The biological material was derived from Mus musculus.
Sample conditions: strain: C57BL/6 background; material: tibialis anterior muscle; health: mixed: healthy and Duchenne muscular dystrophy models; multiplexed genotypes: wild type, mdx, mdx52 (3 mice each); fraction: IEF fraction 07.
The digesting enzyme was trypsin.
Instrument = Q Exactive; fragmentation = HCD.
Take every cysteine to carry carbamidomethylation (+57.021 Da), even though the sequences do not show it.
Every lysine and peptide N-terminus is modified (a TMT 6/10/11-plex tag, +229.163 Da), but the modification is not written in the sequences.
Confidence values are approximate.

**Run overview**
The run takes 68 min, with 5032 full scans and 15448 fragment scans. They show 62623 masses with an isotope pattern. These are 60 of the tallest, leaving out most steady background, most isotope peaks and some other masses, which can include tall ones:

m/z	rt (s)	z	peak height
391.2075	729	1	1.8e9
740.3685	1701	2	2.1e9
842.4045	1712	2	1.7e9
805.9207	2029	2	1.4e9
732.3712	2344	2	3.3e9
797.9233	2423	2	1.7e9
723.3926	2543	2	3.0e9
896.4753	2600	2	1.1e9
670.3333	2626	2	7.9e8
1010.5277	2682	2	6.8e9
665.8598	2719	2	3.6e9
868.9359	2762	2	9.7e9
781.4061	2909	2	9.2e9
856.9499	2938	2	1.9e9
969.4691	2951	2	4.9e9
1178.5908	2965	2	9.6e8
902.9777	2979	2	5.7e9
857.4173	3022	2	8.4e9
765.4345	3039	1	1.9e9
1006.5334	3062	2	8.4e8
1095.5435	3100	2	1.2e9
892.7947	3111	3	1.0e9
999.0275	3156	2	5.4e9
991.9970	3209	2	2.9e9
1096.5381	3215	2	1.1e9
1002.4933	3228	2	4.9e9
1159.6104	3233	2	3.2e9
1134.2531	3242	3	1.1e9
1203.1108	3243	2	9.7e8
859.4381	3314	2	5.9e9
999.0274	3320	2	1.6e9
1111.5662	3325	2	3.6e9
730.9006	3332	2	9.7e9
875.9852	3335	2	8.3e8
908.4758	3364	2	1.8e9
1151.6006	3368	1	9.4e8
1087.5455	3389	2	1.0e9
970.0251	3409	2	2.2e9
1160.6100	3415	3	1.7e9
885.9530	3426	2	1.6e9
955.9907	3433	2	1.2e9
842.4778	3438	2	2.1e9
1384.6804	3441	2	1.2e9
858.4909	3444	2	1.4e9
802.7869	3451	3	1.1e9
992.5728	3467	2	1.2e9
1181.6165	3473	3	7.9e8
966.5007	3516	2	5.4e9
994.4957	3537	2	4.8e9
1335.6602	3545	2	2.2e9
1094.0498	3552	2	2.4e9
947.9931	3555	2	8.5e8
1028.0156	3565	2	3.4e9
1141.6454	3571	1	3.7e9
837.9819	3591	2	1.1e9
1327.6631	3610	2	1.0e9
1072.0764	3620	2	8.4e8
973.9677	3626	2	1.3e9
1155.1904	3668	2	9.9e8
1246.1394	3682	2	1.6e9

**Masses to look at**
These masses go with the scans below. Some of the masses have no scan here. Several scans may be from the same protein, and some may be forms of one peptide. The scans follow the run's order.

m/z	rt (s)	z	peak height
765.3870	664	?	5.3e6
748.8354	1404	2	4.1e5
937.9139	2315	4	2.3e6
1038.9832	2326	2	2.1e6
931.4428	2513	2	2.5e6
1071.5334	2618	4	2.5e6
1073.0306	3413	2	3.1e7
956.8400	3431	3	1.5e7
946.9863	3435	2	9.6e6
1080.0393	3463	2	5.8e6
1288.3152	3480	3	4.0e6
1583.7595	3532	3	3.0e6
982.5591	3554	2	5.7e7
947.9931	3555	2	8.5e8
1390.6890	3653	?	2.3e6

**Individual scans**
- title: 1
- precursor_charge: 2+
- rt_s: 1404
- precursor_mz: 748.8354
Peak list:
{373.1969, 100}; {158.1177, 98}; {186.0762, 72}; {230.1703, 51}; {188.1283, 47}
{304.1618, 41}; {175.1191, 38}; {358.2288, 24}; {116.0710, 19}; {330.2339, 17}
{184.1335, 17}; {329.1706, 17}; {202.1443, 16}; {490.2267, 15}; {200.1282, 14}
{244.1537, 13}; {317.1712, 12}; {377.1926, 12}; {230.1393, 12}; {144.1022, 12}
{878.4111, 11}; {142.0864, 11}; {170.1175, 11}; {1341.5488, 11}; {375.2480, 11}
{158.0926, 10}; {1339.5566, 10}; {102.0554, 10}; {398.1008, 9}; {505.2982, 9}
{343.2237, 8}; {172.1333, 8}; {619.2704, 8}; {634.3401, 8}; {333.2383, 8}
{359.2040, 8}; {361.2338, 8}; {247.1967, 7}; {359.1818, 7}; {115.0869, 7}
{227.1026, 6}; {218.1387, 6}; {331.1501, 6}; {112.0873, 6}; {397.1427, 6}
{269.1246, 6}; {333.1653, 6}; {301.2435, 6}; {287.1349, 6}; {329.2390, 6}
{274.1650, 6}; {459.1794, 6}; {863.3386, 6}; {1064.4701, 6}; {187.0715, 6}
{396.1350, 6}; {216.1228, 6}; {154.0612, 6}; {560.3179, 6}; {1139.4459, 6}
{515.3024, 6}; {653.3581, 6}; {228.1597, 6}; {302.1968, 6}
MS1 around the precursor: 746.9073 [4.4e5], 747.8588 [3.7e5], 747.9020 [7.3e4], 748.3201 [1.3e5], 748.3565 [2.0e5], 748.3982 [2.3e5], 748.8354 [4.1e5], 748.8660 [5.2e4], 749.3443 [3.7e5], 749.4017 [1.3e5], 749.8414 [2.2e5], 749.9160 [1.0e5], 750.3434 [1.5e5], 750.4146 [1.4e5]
Suggested sequence: QFEDEEGEER
Certainty: 90%
Competing matches: -
Ion assignments: 175.1191 = y1 +R, 304.1618 = y2 +E, 490.2267 = y4 +GE, 619.2704 = y5 +E, 863.3386 = y7 +DE, 1139.4459 = y9 +FE, 358.2288 = b1 +Q, 505.2982 = b2 +F, 634.3401 = b3 +E, 878.4111 = b5 +DE, 1064.4701 = b7 +EG, 158.0926 = y1-NH3, 287.1349 = y2-NH3, 330.2339 = a1, 102.0554 = immonium E, 112.0873 = immonium R-NH3, 230.1703 = tag ion

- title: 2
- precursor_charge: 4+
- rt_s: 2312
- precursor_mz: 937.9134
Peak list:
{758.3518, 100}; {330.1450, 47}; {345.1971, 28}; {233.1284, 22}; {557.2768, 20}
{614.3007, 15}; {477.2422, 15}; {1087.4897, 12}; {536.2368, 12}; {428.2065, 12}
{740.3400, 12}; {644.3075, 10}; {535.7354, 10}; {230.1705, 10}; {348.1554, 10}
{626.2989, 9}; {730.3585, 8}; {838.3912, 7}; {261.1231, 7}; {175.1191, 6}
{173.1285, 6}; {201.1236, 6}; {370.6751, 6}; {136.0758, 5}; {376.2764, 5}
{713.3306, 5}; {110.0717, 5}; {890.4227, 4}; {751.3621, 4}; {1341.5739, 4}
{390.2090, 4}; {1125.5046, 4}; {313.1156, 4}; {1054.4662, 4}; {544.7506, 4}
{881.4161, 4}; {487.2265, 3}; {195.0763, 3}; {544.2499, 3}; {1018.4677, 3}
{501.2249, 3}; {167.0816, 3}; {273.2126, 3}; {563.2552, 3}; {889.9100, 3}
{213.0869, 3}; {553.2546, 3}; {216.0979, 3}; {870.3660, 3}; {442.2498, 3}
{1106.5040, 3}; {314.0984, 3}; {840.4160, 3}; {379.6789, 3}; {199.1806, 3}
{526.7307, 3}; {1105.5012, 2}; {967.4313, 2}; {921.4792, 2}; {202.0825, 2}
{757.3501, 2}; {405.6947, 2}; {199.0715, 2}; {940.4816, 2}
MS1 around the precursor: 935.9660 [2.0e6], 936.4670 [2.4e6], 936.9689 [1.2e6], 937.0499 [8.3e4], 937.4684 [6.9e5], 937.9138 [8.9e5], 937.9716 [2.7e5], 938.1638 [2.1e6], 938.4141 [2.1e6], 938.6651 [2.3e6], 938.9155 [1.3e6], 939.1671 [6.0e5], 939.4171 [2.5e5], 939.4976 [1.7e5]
Suggested sequence: DPDSNPYSLLDNTESDQTADTDASESHHSTNR
Certainty: 99%
Competing matches: -
Ion assignments: 175.1191 = y1 +R, 390.2090 = y3 +TN, 477.2422 = y4 +S, 614.3007 = y5 +H, 751.3621 = y6 +H, 838.3912 = y7 +S, 967.4313 = y8 +E, 1054.4662 = y9 +S, 1125.5046 = y10 +A, 563.2552 = y10^2, 1341.5739 = y12 +TD, 345.1971 = b1 +D, 442.2498 = b2 +P, 557.2768 = b3 +D, 644.3075 = b4 +S, 758.3518 = b5 +N, 1018.4677 = b7 +PY, 1105.5012 = b8 +S, 870.3660 = y16-NH3^2, 626.2989 = b4-H2O, 740.3400 = b5-H2O, 1087.4897 = b8-H2O, 730.3585 = a5, 173.1285 = int SL-CO, 201.1236 = int SL, 202.0825 = int SN, 213.0869 = int PD, 216.0979 = int NT, 233.1284 = int PY-CO, 261.1231 = int PY, 330.1450 = int PYS-H2O, 348.1554 = int PYS, 110.0717 = immonium H, 136.0758 = immonium Y, 230.1705 = tag ion, 1106.5040 = b8 isotope

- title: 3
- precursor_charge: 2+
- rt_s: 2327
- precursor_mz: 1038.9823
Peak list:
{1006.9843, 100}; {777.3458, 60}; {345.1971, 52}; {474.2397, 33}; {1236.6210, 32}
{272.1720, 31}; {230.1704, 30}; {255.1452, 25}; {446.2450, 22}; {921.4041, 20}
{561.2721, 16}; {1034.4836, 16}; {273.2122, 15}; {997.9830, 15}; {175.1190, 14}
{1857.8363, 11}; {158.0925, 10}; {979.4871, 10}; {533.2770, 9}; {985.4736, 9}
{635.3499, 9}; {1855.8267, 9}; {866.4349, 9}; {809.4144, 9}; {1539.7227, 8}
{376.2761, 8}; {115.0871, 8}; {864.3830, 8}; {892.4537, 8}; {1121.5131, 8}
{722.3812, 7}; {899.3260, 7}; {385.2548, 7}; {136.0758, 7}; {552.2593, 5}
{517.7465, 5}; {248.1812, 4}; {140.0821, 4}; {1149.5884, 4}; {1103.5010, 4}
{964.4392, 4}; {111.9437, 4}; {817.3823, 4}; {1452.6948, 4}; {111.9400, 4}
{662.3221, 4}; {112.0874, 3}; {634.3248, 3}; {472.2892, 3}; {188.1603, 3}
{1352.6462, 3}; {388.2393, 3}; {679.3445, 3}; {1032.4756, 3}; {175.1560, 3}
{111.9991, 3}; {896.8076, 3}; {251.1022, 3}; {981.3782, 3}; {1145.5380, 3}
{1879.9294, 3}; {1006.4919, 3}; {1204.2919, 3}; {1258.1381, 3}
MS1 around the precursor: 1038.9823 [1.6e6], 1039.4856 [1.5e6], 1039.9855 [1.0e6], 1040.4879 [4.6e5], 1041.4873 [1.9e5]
Suggested sequence: DESTDSGLSM[Oxidation]SSYSIPR
Certainty: 99%
Competing matches: -
Ion assignments: 175.1190 = y1 +R, 272.1720 = y2 +P, 385.2548 = y3 +I, 472.2892 = y4 +S, 635.3499 = y5 +Y, 722.3812 = y6 +S, 809.4144 = y7 +S, 345.1971 = b1 +D, 474.2397 = b2 +E, 561.2721 = b3 +S, 662.3221 = b4 +T, 777.3458 = b5 +D, 864.3830 = b6 +S, 921.4041 = b7 +G, 1034.4836 = b8 +L, 1121.5131 = b9 +S, 158.0925 = y1-NH3, 255.1452 = y2-NH3, 892.4537 = y8-CH4SO, 979.4871 = y9-CH4SO, 1149.5884 = y11-CH4SO, 1236.6210 = y12-CH4SO, 1452.6948 = y14-CH4SO, 1539.7227 = y15-CH4SO, 1103.5010 = b9-H2O, 446.2450 = a2, 533.2770 = a3, 634.3248 = a4, 1006.4919 = a8, 1006.9843 = precursor-CH4SO^2, 251.1022 = int SY, 112.0874 = immonium R-NH3, 136.0758 = immonium Y, 230.1704 = tag ion

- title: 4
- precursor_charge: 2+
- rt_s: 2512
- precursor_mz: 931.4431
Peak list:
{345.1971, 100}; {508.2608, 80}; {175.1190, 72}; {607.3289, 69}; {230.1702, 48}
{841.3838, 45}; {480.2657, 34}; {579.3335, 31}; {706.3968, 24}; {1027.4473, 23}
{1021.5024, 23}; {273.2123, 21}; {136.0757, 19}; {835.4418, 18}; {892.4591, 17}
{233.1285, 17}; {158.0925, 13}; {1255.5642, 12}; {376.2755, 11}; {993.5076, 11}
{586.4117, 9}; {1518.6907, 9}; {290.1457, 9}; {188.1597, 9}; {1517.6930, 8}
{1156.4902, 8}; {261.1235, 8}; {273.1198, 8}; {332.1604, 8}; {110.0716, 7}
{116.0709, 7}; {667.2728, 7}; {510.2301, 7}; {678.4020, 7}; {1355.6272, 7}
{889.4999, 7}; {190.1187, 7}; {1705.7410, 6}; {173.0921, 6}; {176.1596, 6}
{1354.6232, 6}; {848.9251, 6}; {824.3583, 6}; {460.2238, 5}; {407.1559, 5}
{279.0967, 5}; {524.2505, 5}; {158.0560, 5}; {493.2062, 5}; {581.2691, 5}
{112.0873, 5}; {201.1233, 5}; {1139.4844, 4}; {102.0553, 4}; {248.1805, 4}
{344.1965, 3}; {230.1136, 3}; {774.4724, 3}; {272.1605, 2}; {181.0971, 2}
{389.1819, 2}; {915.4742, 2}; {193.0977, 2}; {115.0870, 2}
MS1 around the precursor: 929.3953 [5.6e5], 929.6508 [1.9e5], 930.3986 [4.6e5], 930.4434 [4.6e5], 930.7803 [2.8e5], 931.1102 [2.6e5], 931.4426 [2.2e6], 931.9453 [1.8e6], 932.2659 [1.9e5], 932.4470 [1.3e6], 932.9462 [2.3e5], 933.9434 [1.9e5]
Suggested sequence: DYVVEGEPYAGYDR
Certainty: 99%
Competing matches: -
Ion assignments: 175.1190 = y1 +R, 290.1457 = y2 +D, 510.2301 = y4 +GY, 581.2691 = y5 +A, 841.3838 = y7 +PY, 1027.4473 = y9 +GE, 1156.4902 = y10 +E, 1255.5642 = y11 +V, 1354.6232 = y12 +V, 1517.6930 = y13 +Y, 345.1971 = b1 +D, 508.2608 = b2 +Y, 607.3289 = b3 +V, 706.3968 = b4 +V, 835.4418 = b5 +E, 892.4591 = b6 +G, 1021.5024 = b7 +E, 158.0925 = y1-NH3, 273.1198 = y2-NH3, 493.2062 = y4-NH3, 824.3583 = y7-NH3, 480.2657 = a2, 579.3335 = a3, 678.4020 = a4, 993.5076 = a7, 233.1285 = int PY-CO, 261.1235 = int PY, 279.0967 = int YD, 332.1604 = int PYA, 389.1819 = int PYAG, 407.1559 = int AGYD, 667.2728 = int PYAGYD, 102.0553 = immonium E, 112.0873 = immonium R-NH3, 136.0757 = immonium Y, 230.1702 = tag ion, 1355.6272 = y12 isotope, 1518.6907 = y13 isotope

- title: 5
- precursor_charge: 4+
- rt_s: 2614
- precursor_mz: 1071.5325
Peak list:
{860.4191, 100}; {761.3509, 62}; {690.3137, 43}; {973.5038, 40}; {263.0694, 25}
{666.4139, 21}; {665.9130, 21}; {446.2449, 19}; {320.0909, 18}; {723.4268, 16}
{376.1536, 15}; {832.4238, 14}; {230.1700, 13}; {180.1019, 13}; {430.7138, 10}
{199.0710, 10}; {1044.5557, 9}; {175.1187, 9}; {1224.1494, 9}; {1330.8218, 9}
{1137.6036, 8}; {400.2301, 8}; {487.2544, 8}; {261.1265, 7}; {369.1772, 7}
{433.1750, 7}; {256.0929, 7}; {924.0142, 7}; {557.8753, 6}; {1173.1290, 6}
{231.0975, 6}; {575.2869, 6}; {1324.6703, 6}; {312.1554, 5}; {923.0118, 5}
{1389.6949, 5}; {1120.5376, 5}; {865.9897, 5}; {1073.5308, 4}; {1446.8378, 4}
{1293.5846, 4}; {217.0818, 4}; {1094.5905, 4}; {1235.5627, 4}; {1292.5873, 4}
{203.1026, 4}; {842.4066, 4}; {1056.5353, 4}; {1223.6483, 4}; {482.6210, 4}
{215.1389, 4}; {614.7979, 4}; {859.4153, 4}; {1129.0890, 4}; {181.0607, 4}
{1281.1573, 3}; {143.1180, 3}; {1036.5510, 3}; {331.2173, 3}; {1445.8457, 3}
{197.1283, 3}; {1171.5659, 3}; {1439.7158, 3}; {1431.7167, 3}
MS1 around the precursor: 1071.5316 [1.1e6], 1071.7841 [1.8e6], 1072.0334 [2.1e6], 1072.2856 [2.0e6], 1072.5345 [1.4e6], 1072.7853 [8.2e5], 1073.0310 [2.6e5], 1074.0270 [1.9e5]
Suggested sequence: TDEDAVLM[Oxidation]DGLTESDTASVNENGLDDSEKKPQR
Certainty: 99%
Competing matches: -
Ion assignments: 175.1187 = y1 +R, 400.2301 = y3 +PQ, 557.8753 = y5^2 +KK, 1330.8218 = y7 +SE, 665.9130 = y7^2, 1445.8457 = y8 +D, 723.4268 = y8^2, 482.6210 = y8^3, 865.9897 = y11^2 +GLD, 923.0118 = y12^2 +N, 1044.5557 = y14^2 +NE, 1137.6036 = y16^2 +SV, 1173.1290 = y17^2 +A, 1223.6483 = y18^2 +T, 1281.1573 = y19^2 +D, 1324.6703 = y20^2 +S, 1439.7158 = y22^2 +TE, 331.2173 = b1 +T, 446.2449 = b2 +D, 575.2869 = b3 +E, 690.3137 = b4 +D, 761.3509 = b5 +A, 860.4191 = b6 +V, 973.5038 = b7 +L, 1120.5376 = b8 +M[Oxidation], 1235.5627 = b9 +D, 1292.5873 = b10 +G, 1129.0890 = y16-NH3^2, 842.4066 = b6-H2O, 1056.5353 = b8-CH4SO, 1171.5659 = b9-CH4SO, 832.4238 = a6, 197.1283 = int LT-H2O, 199.0710 = int ES-H2O, 203.1026 = int TE-CO, 215.1389 = int LT, 217.0818 = int ES, 231.0975 = int TE, 261.1265 = int LM[Oxidation], 263.0694 = int M[Oxidation]D, 320.0909 = int M[Oxidation]DG, 376.1536 = int LM[Oxidation]D, 433.1750 = int LM[Oxidation]DG, 230.1700 = tag ion, 666.4139 = y7^2 isotope, 1224.1494 = y18^2 isotope, 1293.5846 = b10 isotope, 1446.8378 = y8 isotope

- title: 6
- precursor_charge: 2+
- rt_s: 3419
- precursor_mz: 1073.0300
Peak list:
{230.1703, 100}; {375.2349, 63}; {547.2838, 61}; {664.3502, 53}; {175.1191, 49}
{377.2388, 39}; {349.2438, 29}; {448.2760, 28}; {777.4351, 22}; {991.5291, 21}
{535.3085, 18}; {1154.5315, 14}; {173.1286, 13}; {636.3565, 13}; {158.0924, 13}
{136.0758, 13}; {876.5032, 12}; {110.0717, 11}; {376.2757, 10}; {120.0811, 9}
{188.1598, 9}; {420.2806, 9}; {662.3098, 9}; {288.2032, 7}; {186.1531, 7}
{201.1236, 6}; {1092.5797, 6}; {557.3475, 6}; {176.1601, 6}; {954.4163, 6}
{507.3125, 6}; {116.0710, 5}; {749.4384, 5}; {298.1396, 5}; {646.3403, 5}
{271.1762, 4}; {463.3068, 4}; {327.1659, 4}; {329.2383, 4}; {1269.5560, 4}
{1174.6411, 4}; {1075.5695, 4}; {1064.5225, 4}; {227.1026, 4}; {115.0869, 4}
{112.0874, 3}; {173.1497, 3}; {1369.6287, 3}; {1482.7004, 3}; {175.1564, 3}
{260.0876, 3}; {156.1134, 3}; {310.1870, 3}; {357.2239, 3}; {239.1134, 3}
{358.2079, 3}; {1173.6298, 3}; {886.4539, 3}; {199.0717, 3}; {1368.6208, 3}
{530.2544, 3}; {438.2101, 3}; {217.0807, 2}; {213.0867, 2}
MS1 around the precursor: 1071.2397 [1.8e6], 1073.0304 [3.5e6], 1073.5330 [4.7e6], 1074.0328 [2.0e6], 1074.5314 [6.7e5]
Suggested sequence: FASEIVDTVYEDGDSIR
Certainty: 99%
Competing matches: -
Ion assignments: 175.1191 = y1 +R, 288.2032 = y2 +I, 375.2349 = y3 +S, 547.2838 = y5 +GD, 662.3098 = y6 +D, 954.4163 = y8 +YE, 1154.5315 = y10 +TV, 1269.5560 = y11 +D, 1368.6208 = y12 +V, 377.2388 = b1 +F, 448.2760 = b2 +A, 535.3085 = b3 +S, 664.3502 = b4 +E, 777.4351 = b5 +I, 876.5032 = b6 +V, 991.5291 = b7 +D, 1092.5797 = b8 +T, 158.0924 = y1-NH3, 271.1762 = y2-NH3, 357.2239 = y3-H2O, 358.2079 = y3-NH3, 530.2544 = y5-NH3, 646.3403 = b4-H2O, 1173.6298 = b9-H2O, 349.2438 = a1, 420.2806 = a2, 507.3125 = a3, 636.3565 = a4, 749.4384 = a5, 1064.5225 = precursor-NH3^2, 173.1286 = int TV-CO, 199.0717 = int SE-H2O, 201.1236 = int TV, 217.0807 = int SE, 260.0876 = int GDS, 112.0874 = immonium R-NH3, 120.0811 = immonium F, 136.0758 = immonium Y, 230.1703 = tag ion, 1174.6411 = b9-H2O isotope, 1369.6287 = y12 isotope

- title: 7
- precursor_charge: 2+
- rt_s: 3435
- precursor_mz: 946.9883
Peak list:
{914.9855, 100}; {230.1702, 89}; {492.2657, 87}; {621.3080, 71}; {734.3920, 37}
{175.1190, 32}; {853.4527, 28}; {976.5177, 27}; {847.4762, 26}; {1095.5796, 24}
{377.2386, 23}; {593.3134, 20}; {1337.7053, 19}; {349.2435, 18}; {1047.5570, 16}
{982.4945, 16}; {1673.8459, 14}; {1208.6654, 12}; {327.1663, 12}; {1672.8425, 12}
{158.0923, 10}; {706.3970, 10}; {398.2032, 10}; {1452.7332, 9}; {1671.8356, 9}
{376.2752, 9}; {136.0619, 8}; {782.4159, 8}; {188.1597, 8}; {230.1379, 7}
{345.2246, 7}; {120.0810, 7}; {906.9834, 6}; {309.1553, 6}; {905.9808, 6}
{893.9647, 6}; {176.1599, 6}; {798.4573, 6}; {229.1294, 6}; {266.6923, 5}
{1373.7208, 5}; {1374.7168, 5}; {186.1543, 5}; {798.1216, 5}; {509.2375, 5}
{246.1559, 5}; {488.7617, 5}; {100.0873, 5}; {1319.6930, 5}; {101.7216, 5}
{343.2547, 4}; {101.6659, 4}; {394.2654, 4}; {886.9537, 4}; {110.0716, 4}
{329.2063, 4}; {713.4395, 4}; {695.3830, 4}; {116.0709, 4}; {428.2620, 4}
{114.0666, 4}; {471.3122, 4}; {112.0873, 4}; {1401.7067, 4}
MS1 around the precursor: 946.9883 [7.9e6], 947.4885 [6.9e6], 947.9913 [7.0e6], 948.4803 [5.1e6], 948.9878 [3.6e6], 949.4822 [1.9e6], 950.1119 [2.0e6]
Suggested sequence: FDEILEASD[Dehydrated]GIM[Oxidation]VAR
Certainty: 60%
Competing matches: FDEILEAS[Dehydrated]DGIM[Oxidation]VAR, 15%
Ion assignments (top candidate): 175.1190 = y1 +R, 246.1559 = y2 +A, 345.2246 = y3 +V, 377.2386 = b1 +F, 492.2657 = b2 +D, 621.3080 = b3 +E, 734.3920 = b4 +I, 847.4762 = b5 +L, 976.5177 = b6 +E, 1047.5570 = b7 +A, 1401.7067 = b11, 158.0923 = y1-NH3, 229.1294 = y2-NH3, 428.2620 = y4-CH4SO, 695.3830 = y7-CH4SO, 782.4159 = y8-CH4SO, 853.4527 = y9-CH4SO, 982.4945 = y10-CH4SO, 1095.5796 = y11-CH4SO, 1208.6654 = y12-CH4SO, 1337.7053 = y13-CH4SO, 1452.7332 = y14-CH4SO, 349.2435 = a1, 593.3134 = a3, 706.3970 = a4, 1373.7208 = a11, 914.9855 = precursor-CH4SO^2, 112.0873 = immonium R-NH3, 120.0810 = immonium F, 230.1702 = tag ion, 1374.7168 = a11 isotope

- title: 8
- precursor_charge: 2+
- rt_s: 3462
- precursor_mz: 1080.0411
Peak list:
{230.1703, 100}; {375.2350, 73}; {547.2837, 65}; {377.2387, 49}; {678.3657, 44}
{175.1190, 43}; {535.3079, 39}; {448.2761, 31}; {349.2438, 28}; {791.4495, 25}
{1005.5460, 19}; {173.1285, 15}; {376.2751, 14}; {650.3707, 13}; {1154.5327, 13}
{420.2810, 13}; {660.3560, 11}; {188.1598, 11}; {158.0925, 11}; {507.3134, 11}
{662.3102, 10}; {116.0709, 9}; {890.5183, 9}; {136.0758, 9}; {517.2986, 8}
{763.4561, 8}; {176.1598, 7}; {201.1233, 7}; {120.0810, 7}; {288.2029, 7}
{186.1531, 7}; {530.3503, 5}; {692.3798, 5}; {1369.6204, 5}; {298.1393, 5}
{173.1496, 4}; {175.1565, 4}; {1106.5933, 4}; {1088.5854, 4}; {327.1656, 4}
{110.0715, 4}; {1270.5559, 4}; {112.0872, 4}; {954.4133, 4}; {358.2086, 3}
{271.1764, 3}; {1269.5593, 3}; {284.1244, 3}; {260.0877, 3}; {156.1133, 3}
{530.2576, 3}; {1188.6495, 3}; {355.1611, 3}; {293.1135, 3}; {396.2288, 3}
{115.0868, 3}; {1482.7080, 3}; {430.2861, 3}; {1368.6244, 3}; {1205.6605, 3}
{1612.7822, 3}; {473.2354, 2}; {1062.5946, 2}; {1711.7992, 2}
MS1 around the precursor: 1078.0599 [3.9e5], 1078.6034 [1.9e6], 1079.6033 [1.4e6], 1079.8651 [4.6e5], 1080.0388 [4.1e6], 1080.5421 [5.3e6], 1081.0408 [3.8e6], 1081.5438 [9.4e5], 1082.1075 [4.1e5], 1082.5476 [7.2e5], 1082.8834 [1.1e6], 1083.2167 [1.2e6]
Against scan 6, this peptide measures about 14.02 Da heavier. The peaks in common include scan 6's y2, y3, y5, y6, y8, y10, y11 and y12. Shifted by that mass: scan 6's b4 to 678.3657, b5 to 791.4495, b6 to 890.5183, b7 to 1005.5460, b8 to 1106.5933.
Suggested sequence: FASE[Methyl]IVDTVYEDGDSIR
Certainty: 90%
Competing matches: -
Ion assignments: 175.1190 = y1 +R, 288.2029 = y2 +I, 375.2350 = y3 +S, 547.2837 = y5 +GD, 662.3102 = y6 +D, 954.4133 = y8 +YE, 1154.5327 = y10 +TV, 1269.5593 = y11 +D, 1368.6244 = y12 +V, 1711.7992 = y15 +SE[Methyl]I, 377.2387 = b1 +F, 448.2761 = b2 +A, 535.3079 = b3 +S, 678.3657 = b4 +E[Methyl], 791.4495 = b5 +I, 890.5183 = b6 +V, 1005.5460 = b7 +D, 1106.5933 = b8 +T, 1205.6605 = b9 +V, 1612.7822 = b12 +YED, 158.0925 = y1-NH3, 271.1764 = y2-NH3, 358.2086 = y3-NH3, 473.2354 = y4-NH3, 530.2576 = y5-NH3, 517.2986 = b3-H2O, 660.3560 = b4-H2O, 1088.5854 = b8-H2O, 349.2438 = a1, 420.2810 = a2, 507.3134 = a3, 650.3707 = a4, 763.4561 = a5, 173.1285 = int TV-CO, 201.1233 = int TV, 260.0877 = int GDS, 293.1135 = int YE, 112.0872 = immonium R-NH3, 120.0810 = immonium F, 136.0758 = immonium Y, 230.1703 = tag ion, 1270.5559 = y11 isotope

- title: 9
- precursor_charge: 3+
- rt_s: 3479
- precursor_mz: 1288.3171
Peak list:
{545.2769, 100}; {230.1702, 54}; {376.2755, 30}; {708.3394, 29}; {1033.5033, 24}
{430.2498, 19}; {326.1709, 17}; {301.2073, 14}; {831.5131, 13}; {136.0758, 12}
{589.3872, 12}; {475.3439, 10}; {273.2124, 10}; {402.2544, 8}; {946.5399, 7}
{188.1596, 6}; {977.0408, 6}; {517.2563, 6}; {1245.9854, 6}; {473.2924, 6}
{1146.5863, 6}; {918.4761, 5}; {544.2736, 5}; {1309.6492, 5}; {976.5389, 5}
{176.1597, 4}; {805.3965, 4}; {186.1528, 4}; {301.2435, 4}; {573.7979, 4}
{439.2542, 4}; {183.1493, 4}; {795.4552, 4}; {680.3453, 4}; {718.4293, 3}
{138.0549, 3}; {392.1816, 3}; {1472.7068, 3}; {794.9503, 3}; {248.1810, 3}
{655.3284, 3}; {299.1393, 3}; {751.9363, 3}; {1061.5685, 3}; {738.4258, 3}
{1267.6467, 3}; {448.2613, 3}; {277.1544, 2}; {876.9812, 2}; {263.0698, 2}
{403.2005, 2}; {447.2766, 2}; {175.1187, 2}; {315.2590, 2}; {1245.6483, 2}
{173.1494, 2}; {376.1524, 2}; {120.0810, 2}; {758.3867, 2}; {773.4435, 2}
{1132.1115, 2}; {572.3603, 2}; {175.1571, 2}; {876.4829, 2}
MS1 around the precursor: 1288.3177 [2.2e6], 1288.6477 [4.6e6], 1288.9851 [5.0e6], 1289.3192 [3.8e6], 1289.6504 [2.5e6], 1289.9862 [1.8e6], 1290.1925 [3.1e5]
Suggested sequence: AEDYPIDLYYLM[Oxidation]DLSYSM[Oxidation]KDDLENVK
Certainty: 99%
Competing matches: -
Ion assignments: 376.2755 = y1 +K, 475.3439 = y2 +V, 589.3872 = y3 +N, 718.4293 = y4 +E, 831.5131 = y5 +L, 946.5399 = y6 +D, 1061.5685 = y7 +D, 301.2073 = b1 +A, 430.2498 = b2 +E, 545.2769 = b3 +D, 708.3394 = b4 +Y, 805.3965 = b5 +P, 918.4761 = b6 +I, 1033.5033 = b7 +D, 1146.5863 = b8 +L, 1309.6492 = b9 +Y, 1472.7068 = b10 +Y, 572.3603 = y3-NH3, 273.2124 = a1, 402.2544 = a2, 680.3453 = a4, 263.0698 = int M[Oxidation]D, 277.1544 = int LY, 326.1709 = int PID, 376.1524 = int DYP, 392.1816 = int DLY, 439.2542 = int PIDL, 473.2924 = int KD, 136.0758 = immonium Y, 230.1702 = tag ion

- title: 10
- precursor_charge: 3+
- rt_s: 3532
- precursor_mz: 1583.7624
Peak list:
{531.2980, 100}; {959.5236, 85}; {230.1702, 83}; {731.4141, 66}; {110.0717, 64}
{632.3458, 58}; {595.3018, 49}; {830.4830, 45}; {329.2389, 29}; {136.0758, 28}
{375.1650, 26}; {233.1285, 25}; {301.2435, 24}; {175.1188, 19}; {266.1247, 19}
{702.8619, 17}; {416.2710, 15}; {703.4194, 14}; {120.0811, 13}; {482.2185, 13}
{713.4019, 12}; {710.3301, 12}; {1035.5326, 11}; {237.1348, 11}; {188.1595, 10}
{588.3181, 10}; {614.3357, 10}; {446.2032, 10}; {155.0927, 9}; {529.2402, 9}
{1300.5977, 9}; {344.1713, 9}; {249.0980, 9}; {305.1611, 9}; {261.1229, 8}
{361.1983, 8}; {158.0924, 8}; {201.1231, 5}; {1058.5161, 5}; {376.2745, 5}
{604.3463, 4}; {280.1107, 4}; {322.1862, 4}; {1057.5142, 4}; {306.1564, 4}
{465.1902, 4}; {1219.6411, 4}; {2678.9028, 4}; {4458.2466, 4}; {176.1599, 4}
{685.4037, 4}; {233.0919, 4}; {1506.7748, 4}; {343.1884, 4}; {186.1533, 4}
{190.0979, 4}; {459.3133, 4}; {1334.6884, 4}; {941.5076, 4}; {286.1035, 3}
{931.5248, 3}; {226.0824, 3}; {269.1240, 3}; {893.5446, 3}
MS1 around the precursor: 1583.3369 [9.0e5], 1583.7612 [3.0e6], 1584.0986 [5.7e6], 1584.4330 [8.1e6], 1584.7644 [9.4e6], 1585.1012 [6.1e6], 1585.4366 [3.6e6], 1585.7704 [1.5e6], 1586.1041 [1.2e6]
Suggested sequence: VSDTVVEPYNATLSVHQLVENTDETYSIDNEALYDICFR
Certainty: 90%
Competing matches: -
Ion assignments: 175.1188 = y1 +R, 322.1862 = y2 +F, 482.2185 = y3 +C, 595.3018 = y4 +I, 710.3301 = y5 +D, 1057.5142 = y8 +ALY, 1300.5977 = y10 +NE, 329.2389 = b1 +V, 416.2710 = b2 +S, 531.2980 = b3 +D, 632.3458 = b4 +T, 731.4141 = b5 +V, 830.4830 = b6 +V, 959.5236 = b7 +E, 1219.6411 = b9 +PY, 1035.5326 = b17^2, 158.0924 = y1-NH3, 305.1611 = y2-NH3, 465.1902 = y3-NH3, 614.3357 = b4-H2O, 713.4019 = b5-H2O, 941.5076 = b7-H2O, 301.2435 = a1, 604.3463 = a4, 703.4194 = a5, 931.5248 = a7, 201.1231 = int TV, 233.1285 = int PY-CO, 237.1348 = int VH, 261.1229 = int PY, 266.1247 = int HQ, 375.1650 = int PYN, 446.2032 = int PYNA, 110.0717 = immonium H, 120.0811 = immonium F, 136.0758 = immonium Y, 230.1702 = tag ion, 1058.5161 = y8 isotope

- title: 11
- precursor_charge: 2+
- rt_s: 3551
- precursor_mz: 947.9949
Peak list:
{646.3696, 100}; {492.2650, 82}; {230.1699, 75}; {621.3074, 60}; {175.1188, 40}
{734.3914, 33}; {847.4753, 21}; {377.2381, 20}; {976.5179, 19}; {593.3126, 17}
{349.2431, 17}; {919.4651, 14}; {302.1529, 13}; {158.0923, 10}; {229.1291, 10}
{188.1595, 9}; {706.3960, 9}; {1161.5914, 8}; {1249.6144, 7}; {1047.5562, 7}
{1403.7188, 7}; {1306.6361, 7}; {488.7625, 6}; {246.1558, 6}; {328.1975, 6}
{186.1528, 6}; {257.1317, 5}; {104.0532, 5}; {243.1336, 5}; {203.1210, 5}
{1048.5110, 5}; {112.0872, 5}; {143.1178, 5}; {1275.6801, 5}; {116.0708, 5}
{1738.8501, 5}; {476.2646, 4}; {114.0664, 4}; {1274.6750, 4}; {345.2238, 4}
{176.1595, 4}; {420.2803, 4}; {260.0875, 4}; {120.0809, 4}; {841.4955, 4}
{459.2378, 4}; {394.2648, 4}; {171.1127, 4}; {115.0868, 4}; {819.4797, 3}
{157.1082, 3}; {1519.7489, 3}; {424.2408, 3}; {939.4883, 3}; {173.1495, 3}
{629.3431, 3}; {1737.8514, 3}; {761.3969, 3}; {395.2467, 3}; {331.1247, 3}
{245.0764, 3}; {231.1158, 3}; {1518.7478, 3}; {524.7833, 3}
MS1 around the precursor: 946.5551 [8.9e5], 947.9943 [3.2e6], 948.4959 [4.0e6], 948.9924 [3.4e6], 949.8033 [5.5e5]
Suggested sequence: FDEILEASDGIMVAR
Certainty: 99%
Competing matches: -
Ion assignments: 175.1188 = y1 +R, 246.1558 = y2 +A, 345.2238 = y3 +V, 476.2646 = y4 +M, 646.3696 = y6 +GI, 761.3969 = y7 +D, 919.4651 = y9 +AS, 1048.5110 = y10 +E, 1161.5914 = y11 +L, 1274.6750 = y12 +I, 1403.7188 = y13 +E, 1518.7478 = y14 +D, 377.2381 = b1 +F, 492.2650 = b2 +D, 621.3074 = b3 +E, 734.3914 = b4 +I, 847.4753 = b5 +L, 976.5179 = b6 +E, 1047.5562 = b7 +A, 1249.6144 = b9 +SD, 1306.6361 = b10 +G, 157.1082 = y1-H2O, 158.0923 = y1-NH3, 229.1291 = y2-NH3, 328.1975 = y3-NH3, 459.2378 = y4-NH3, 629.3431 = y6-NH3, 349.2431 = a1, 593.3126 = a3, 706.3960 = a4, 819.4797 = a5, 143.1178 = int GI-CO, 171.1127 = int GI, 203.1210 = int MV-CO, 231.1158 = int MV, 243.1336 = int EI, 245.0764 = int DE, 260.0875 = int SDG, 302.1529 = int GIM, 331.1247 = int ASDG, 104.0532 = immonium M, 112.0872 = immonium R-NH3, 120.0809 = immonium F, 230.1699 = tag ion, 1275.6801 = y12 isotope, 1519.7489 = y14 isotope

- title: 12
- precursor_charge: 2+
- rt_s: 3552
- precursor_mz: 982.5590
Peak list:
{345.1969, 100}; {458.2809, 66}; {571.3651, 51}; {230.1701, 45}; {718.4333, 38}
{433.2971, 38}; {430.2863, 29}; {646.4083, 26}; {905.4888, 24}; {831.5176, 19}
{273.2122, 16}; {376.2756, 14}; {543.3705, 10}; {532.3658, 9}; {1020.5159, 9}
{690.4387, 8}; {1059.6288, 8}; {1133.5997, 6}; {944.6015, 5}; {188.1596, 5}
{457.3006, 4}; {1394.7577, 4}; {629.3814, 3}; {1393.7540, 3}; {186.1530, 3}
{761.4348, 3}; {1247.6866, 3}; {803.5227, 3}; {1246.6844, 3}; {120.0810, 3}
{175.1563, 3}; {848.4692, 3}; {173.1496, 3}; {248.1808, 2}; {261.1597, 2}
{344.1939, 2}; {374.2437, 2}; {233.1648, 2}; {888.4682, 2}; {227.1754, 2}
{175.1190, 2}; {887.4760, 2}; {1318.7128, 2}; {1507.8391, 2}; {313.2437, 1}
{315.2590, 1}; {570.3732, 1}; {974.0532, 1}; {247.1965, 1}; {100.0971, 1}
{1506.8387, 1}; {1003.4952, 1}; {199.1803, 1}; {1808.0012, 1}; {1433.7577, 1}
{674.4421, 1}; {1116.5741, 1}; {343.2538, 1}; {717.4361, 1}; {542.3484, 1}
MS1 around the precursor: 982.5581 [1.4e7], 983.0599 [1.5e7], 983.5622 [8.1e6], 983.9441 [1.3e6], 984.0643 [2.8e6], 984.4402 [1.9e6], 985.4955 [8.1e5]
Suggested sequence: DIIFLLDGSDNVGK
Certainty: 99%
Competing matches: -
Ion assignments: 376.2756 = y1 +K, 433.2971 = y2 +G, 532.3658 = y3 +V, 646.4083 = y4 +N, 761.4348 = y5 +D, 848.4692 = y6 +S, 905.4888 = y7 +G, 1020.5159 = y8 +D, 1133.5997 = y9 +L, 1246.6844 = y10 +L, 1393.7540 = y11 +F, 1506.8387 = y12 +I, 345.1969 = b1 +D, 458.2809 = b2 +I, 571.3651 = b3 +I, 718.4333 = b4 +F, 831.5176 = b5 +L, 944.6015 = b6 +L, 1059.6288 = b7 +D, 1318.7128 = b10 +GSD, 629.3814 = y4-NH3, 887.4760 = y7-H2O, 888.4682 = y7-NH3, 1003.4952 = y8-NH3, 1116.5741 = y9-NH3, 430.2863 = a2, 543.3705 = a3, 690.4387 = a4, 803.5227 = a5, 974.0532 = precursor-NH3^2, 199.1803 = int II-CO, 227.1754 = int II, 233.1648 = int IF-CO, 261.1597 = int IF, 374.2437 = int IIF, 120.0810 = immonium F, 230.1701 = tag ion, 1247.6866 = y10 isotope, 1394.7577 = y11 isotope, 1507.8391 = y12 isotope

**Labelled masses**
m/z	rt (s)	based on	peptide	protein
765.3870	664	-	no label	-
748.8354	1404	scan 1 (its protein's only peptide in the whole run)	QFEDEEGEER	Acin1 (rests on one peptide)
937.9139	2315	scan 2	DPDSNPYSLLDNTESDQTADTDASESHHSTNR	Fxr1
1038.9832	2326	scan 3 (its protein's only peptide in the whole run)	DESTDSGLSM[Oxidation]SSYSIPR	Yap1 (rests on one peptide)
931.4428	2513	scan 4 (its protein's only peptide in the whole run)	DYVVEGEPYAGYDR	Fam20b (rests on one peptide)
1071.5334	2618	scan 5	TDEDAVLM[Oxidation]DGLTESDTASVNENGLDDSEKKPQR	Fxr1
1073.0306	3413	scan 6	FASEIVDTVYEDGDSIR	Col6a3
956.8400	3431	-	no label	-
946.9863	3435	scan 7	FDEILEASD[Dehydrated]GIM[Oxidation]VAR (uncertain)	Pkm, if the peptide is right
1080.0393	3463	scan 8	FASE[Methyl]IVDTVYEDGDSIR	Col6a3
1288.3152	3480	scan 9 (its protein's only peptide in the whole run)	AEDYPIDLYYLM[Oxidation]DLSYSM[Oxidation]KDDLENVK	Itgb1 (rests on one peptide)
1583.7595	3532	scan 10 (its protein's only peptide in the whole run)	VSDTVVEPYNATLSVHQLVENTDETYSIDNEALYDICFR	Tubb2a (rests on one peptide)
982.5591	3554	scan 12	DIIFLLDGSDNVGK	Col6a3
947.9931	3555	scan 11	FDEILEASDGIMVAR	Pkm
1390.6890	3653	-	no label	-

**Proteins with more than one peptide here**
- Scans 2 and 5: 2 peptides of RNA-binding protein FXR1 (Fxr1, Q61584). These scans cover residues 500-531 and 540-572 of its 677 residues.
- Scans 6, 8 and 12: 2 peptides of Collagen alpha-3(VI) chain (Col6a3, E9PWQ3). These scans cover residues 638-651 and 1658-1674 of its 3284 residues.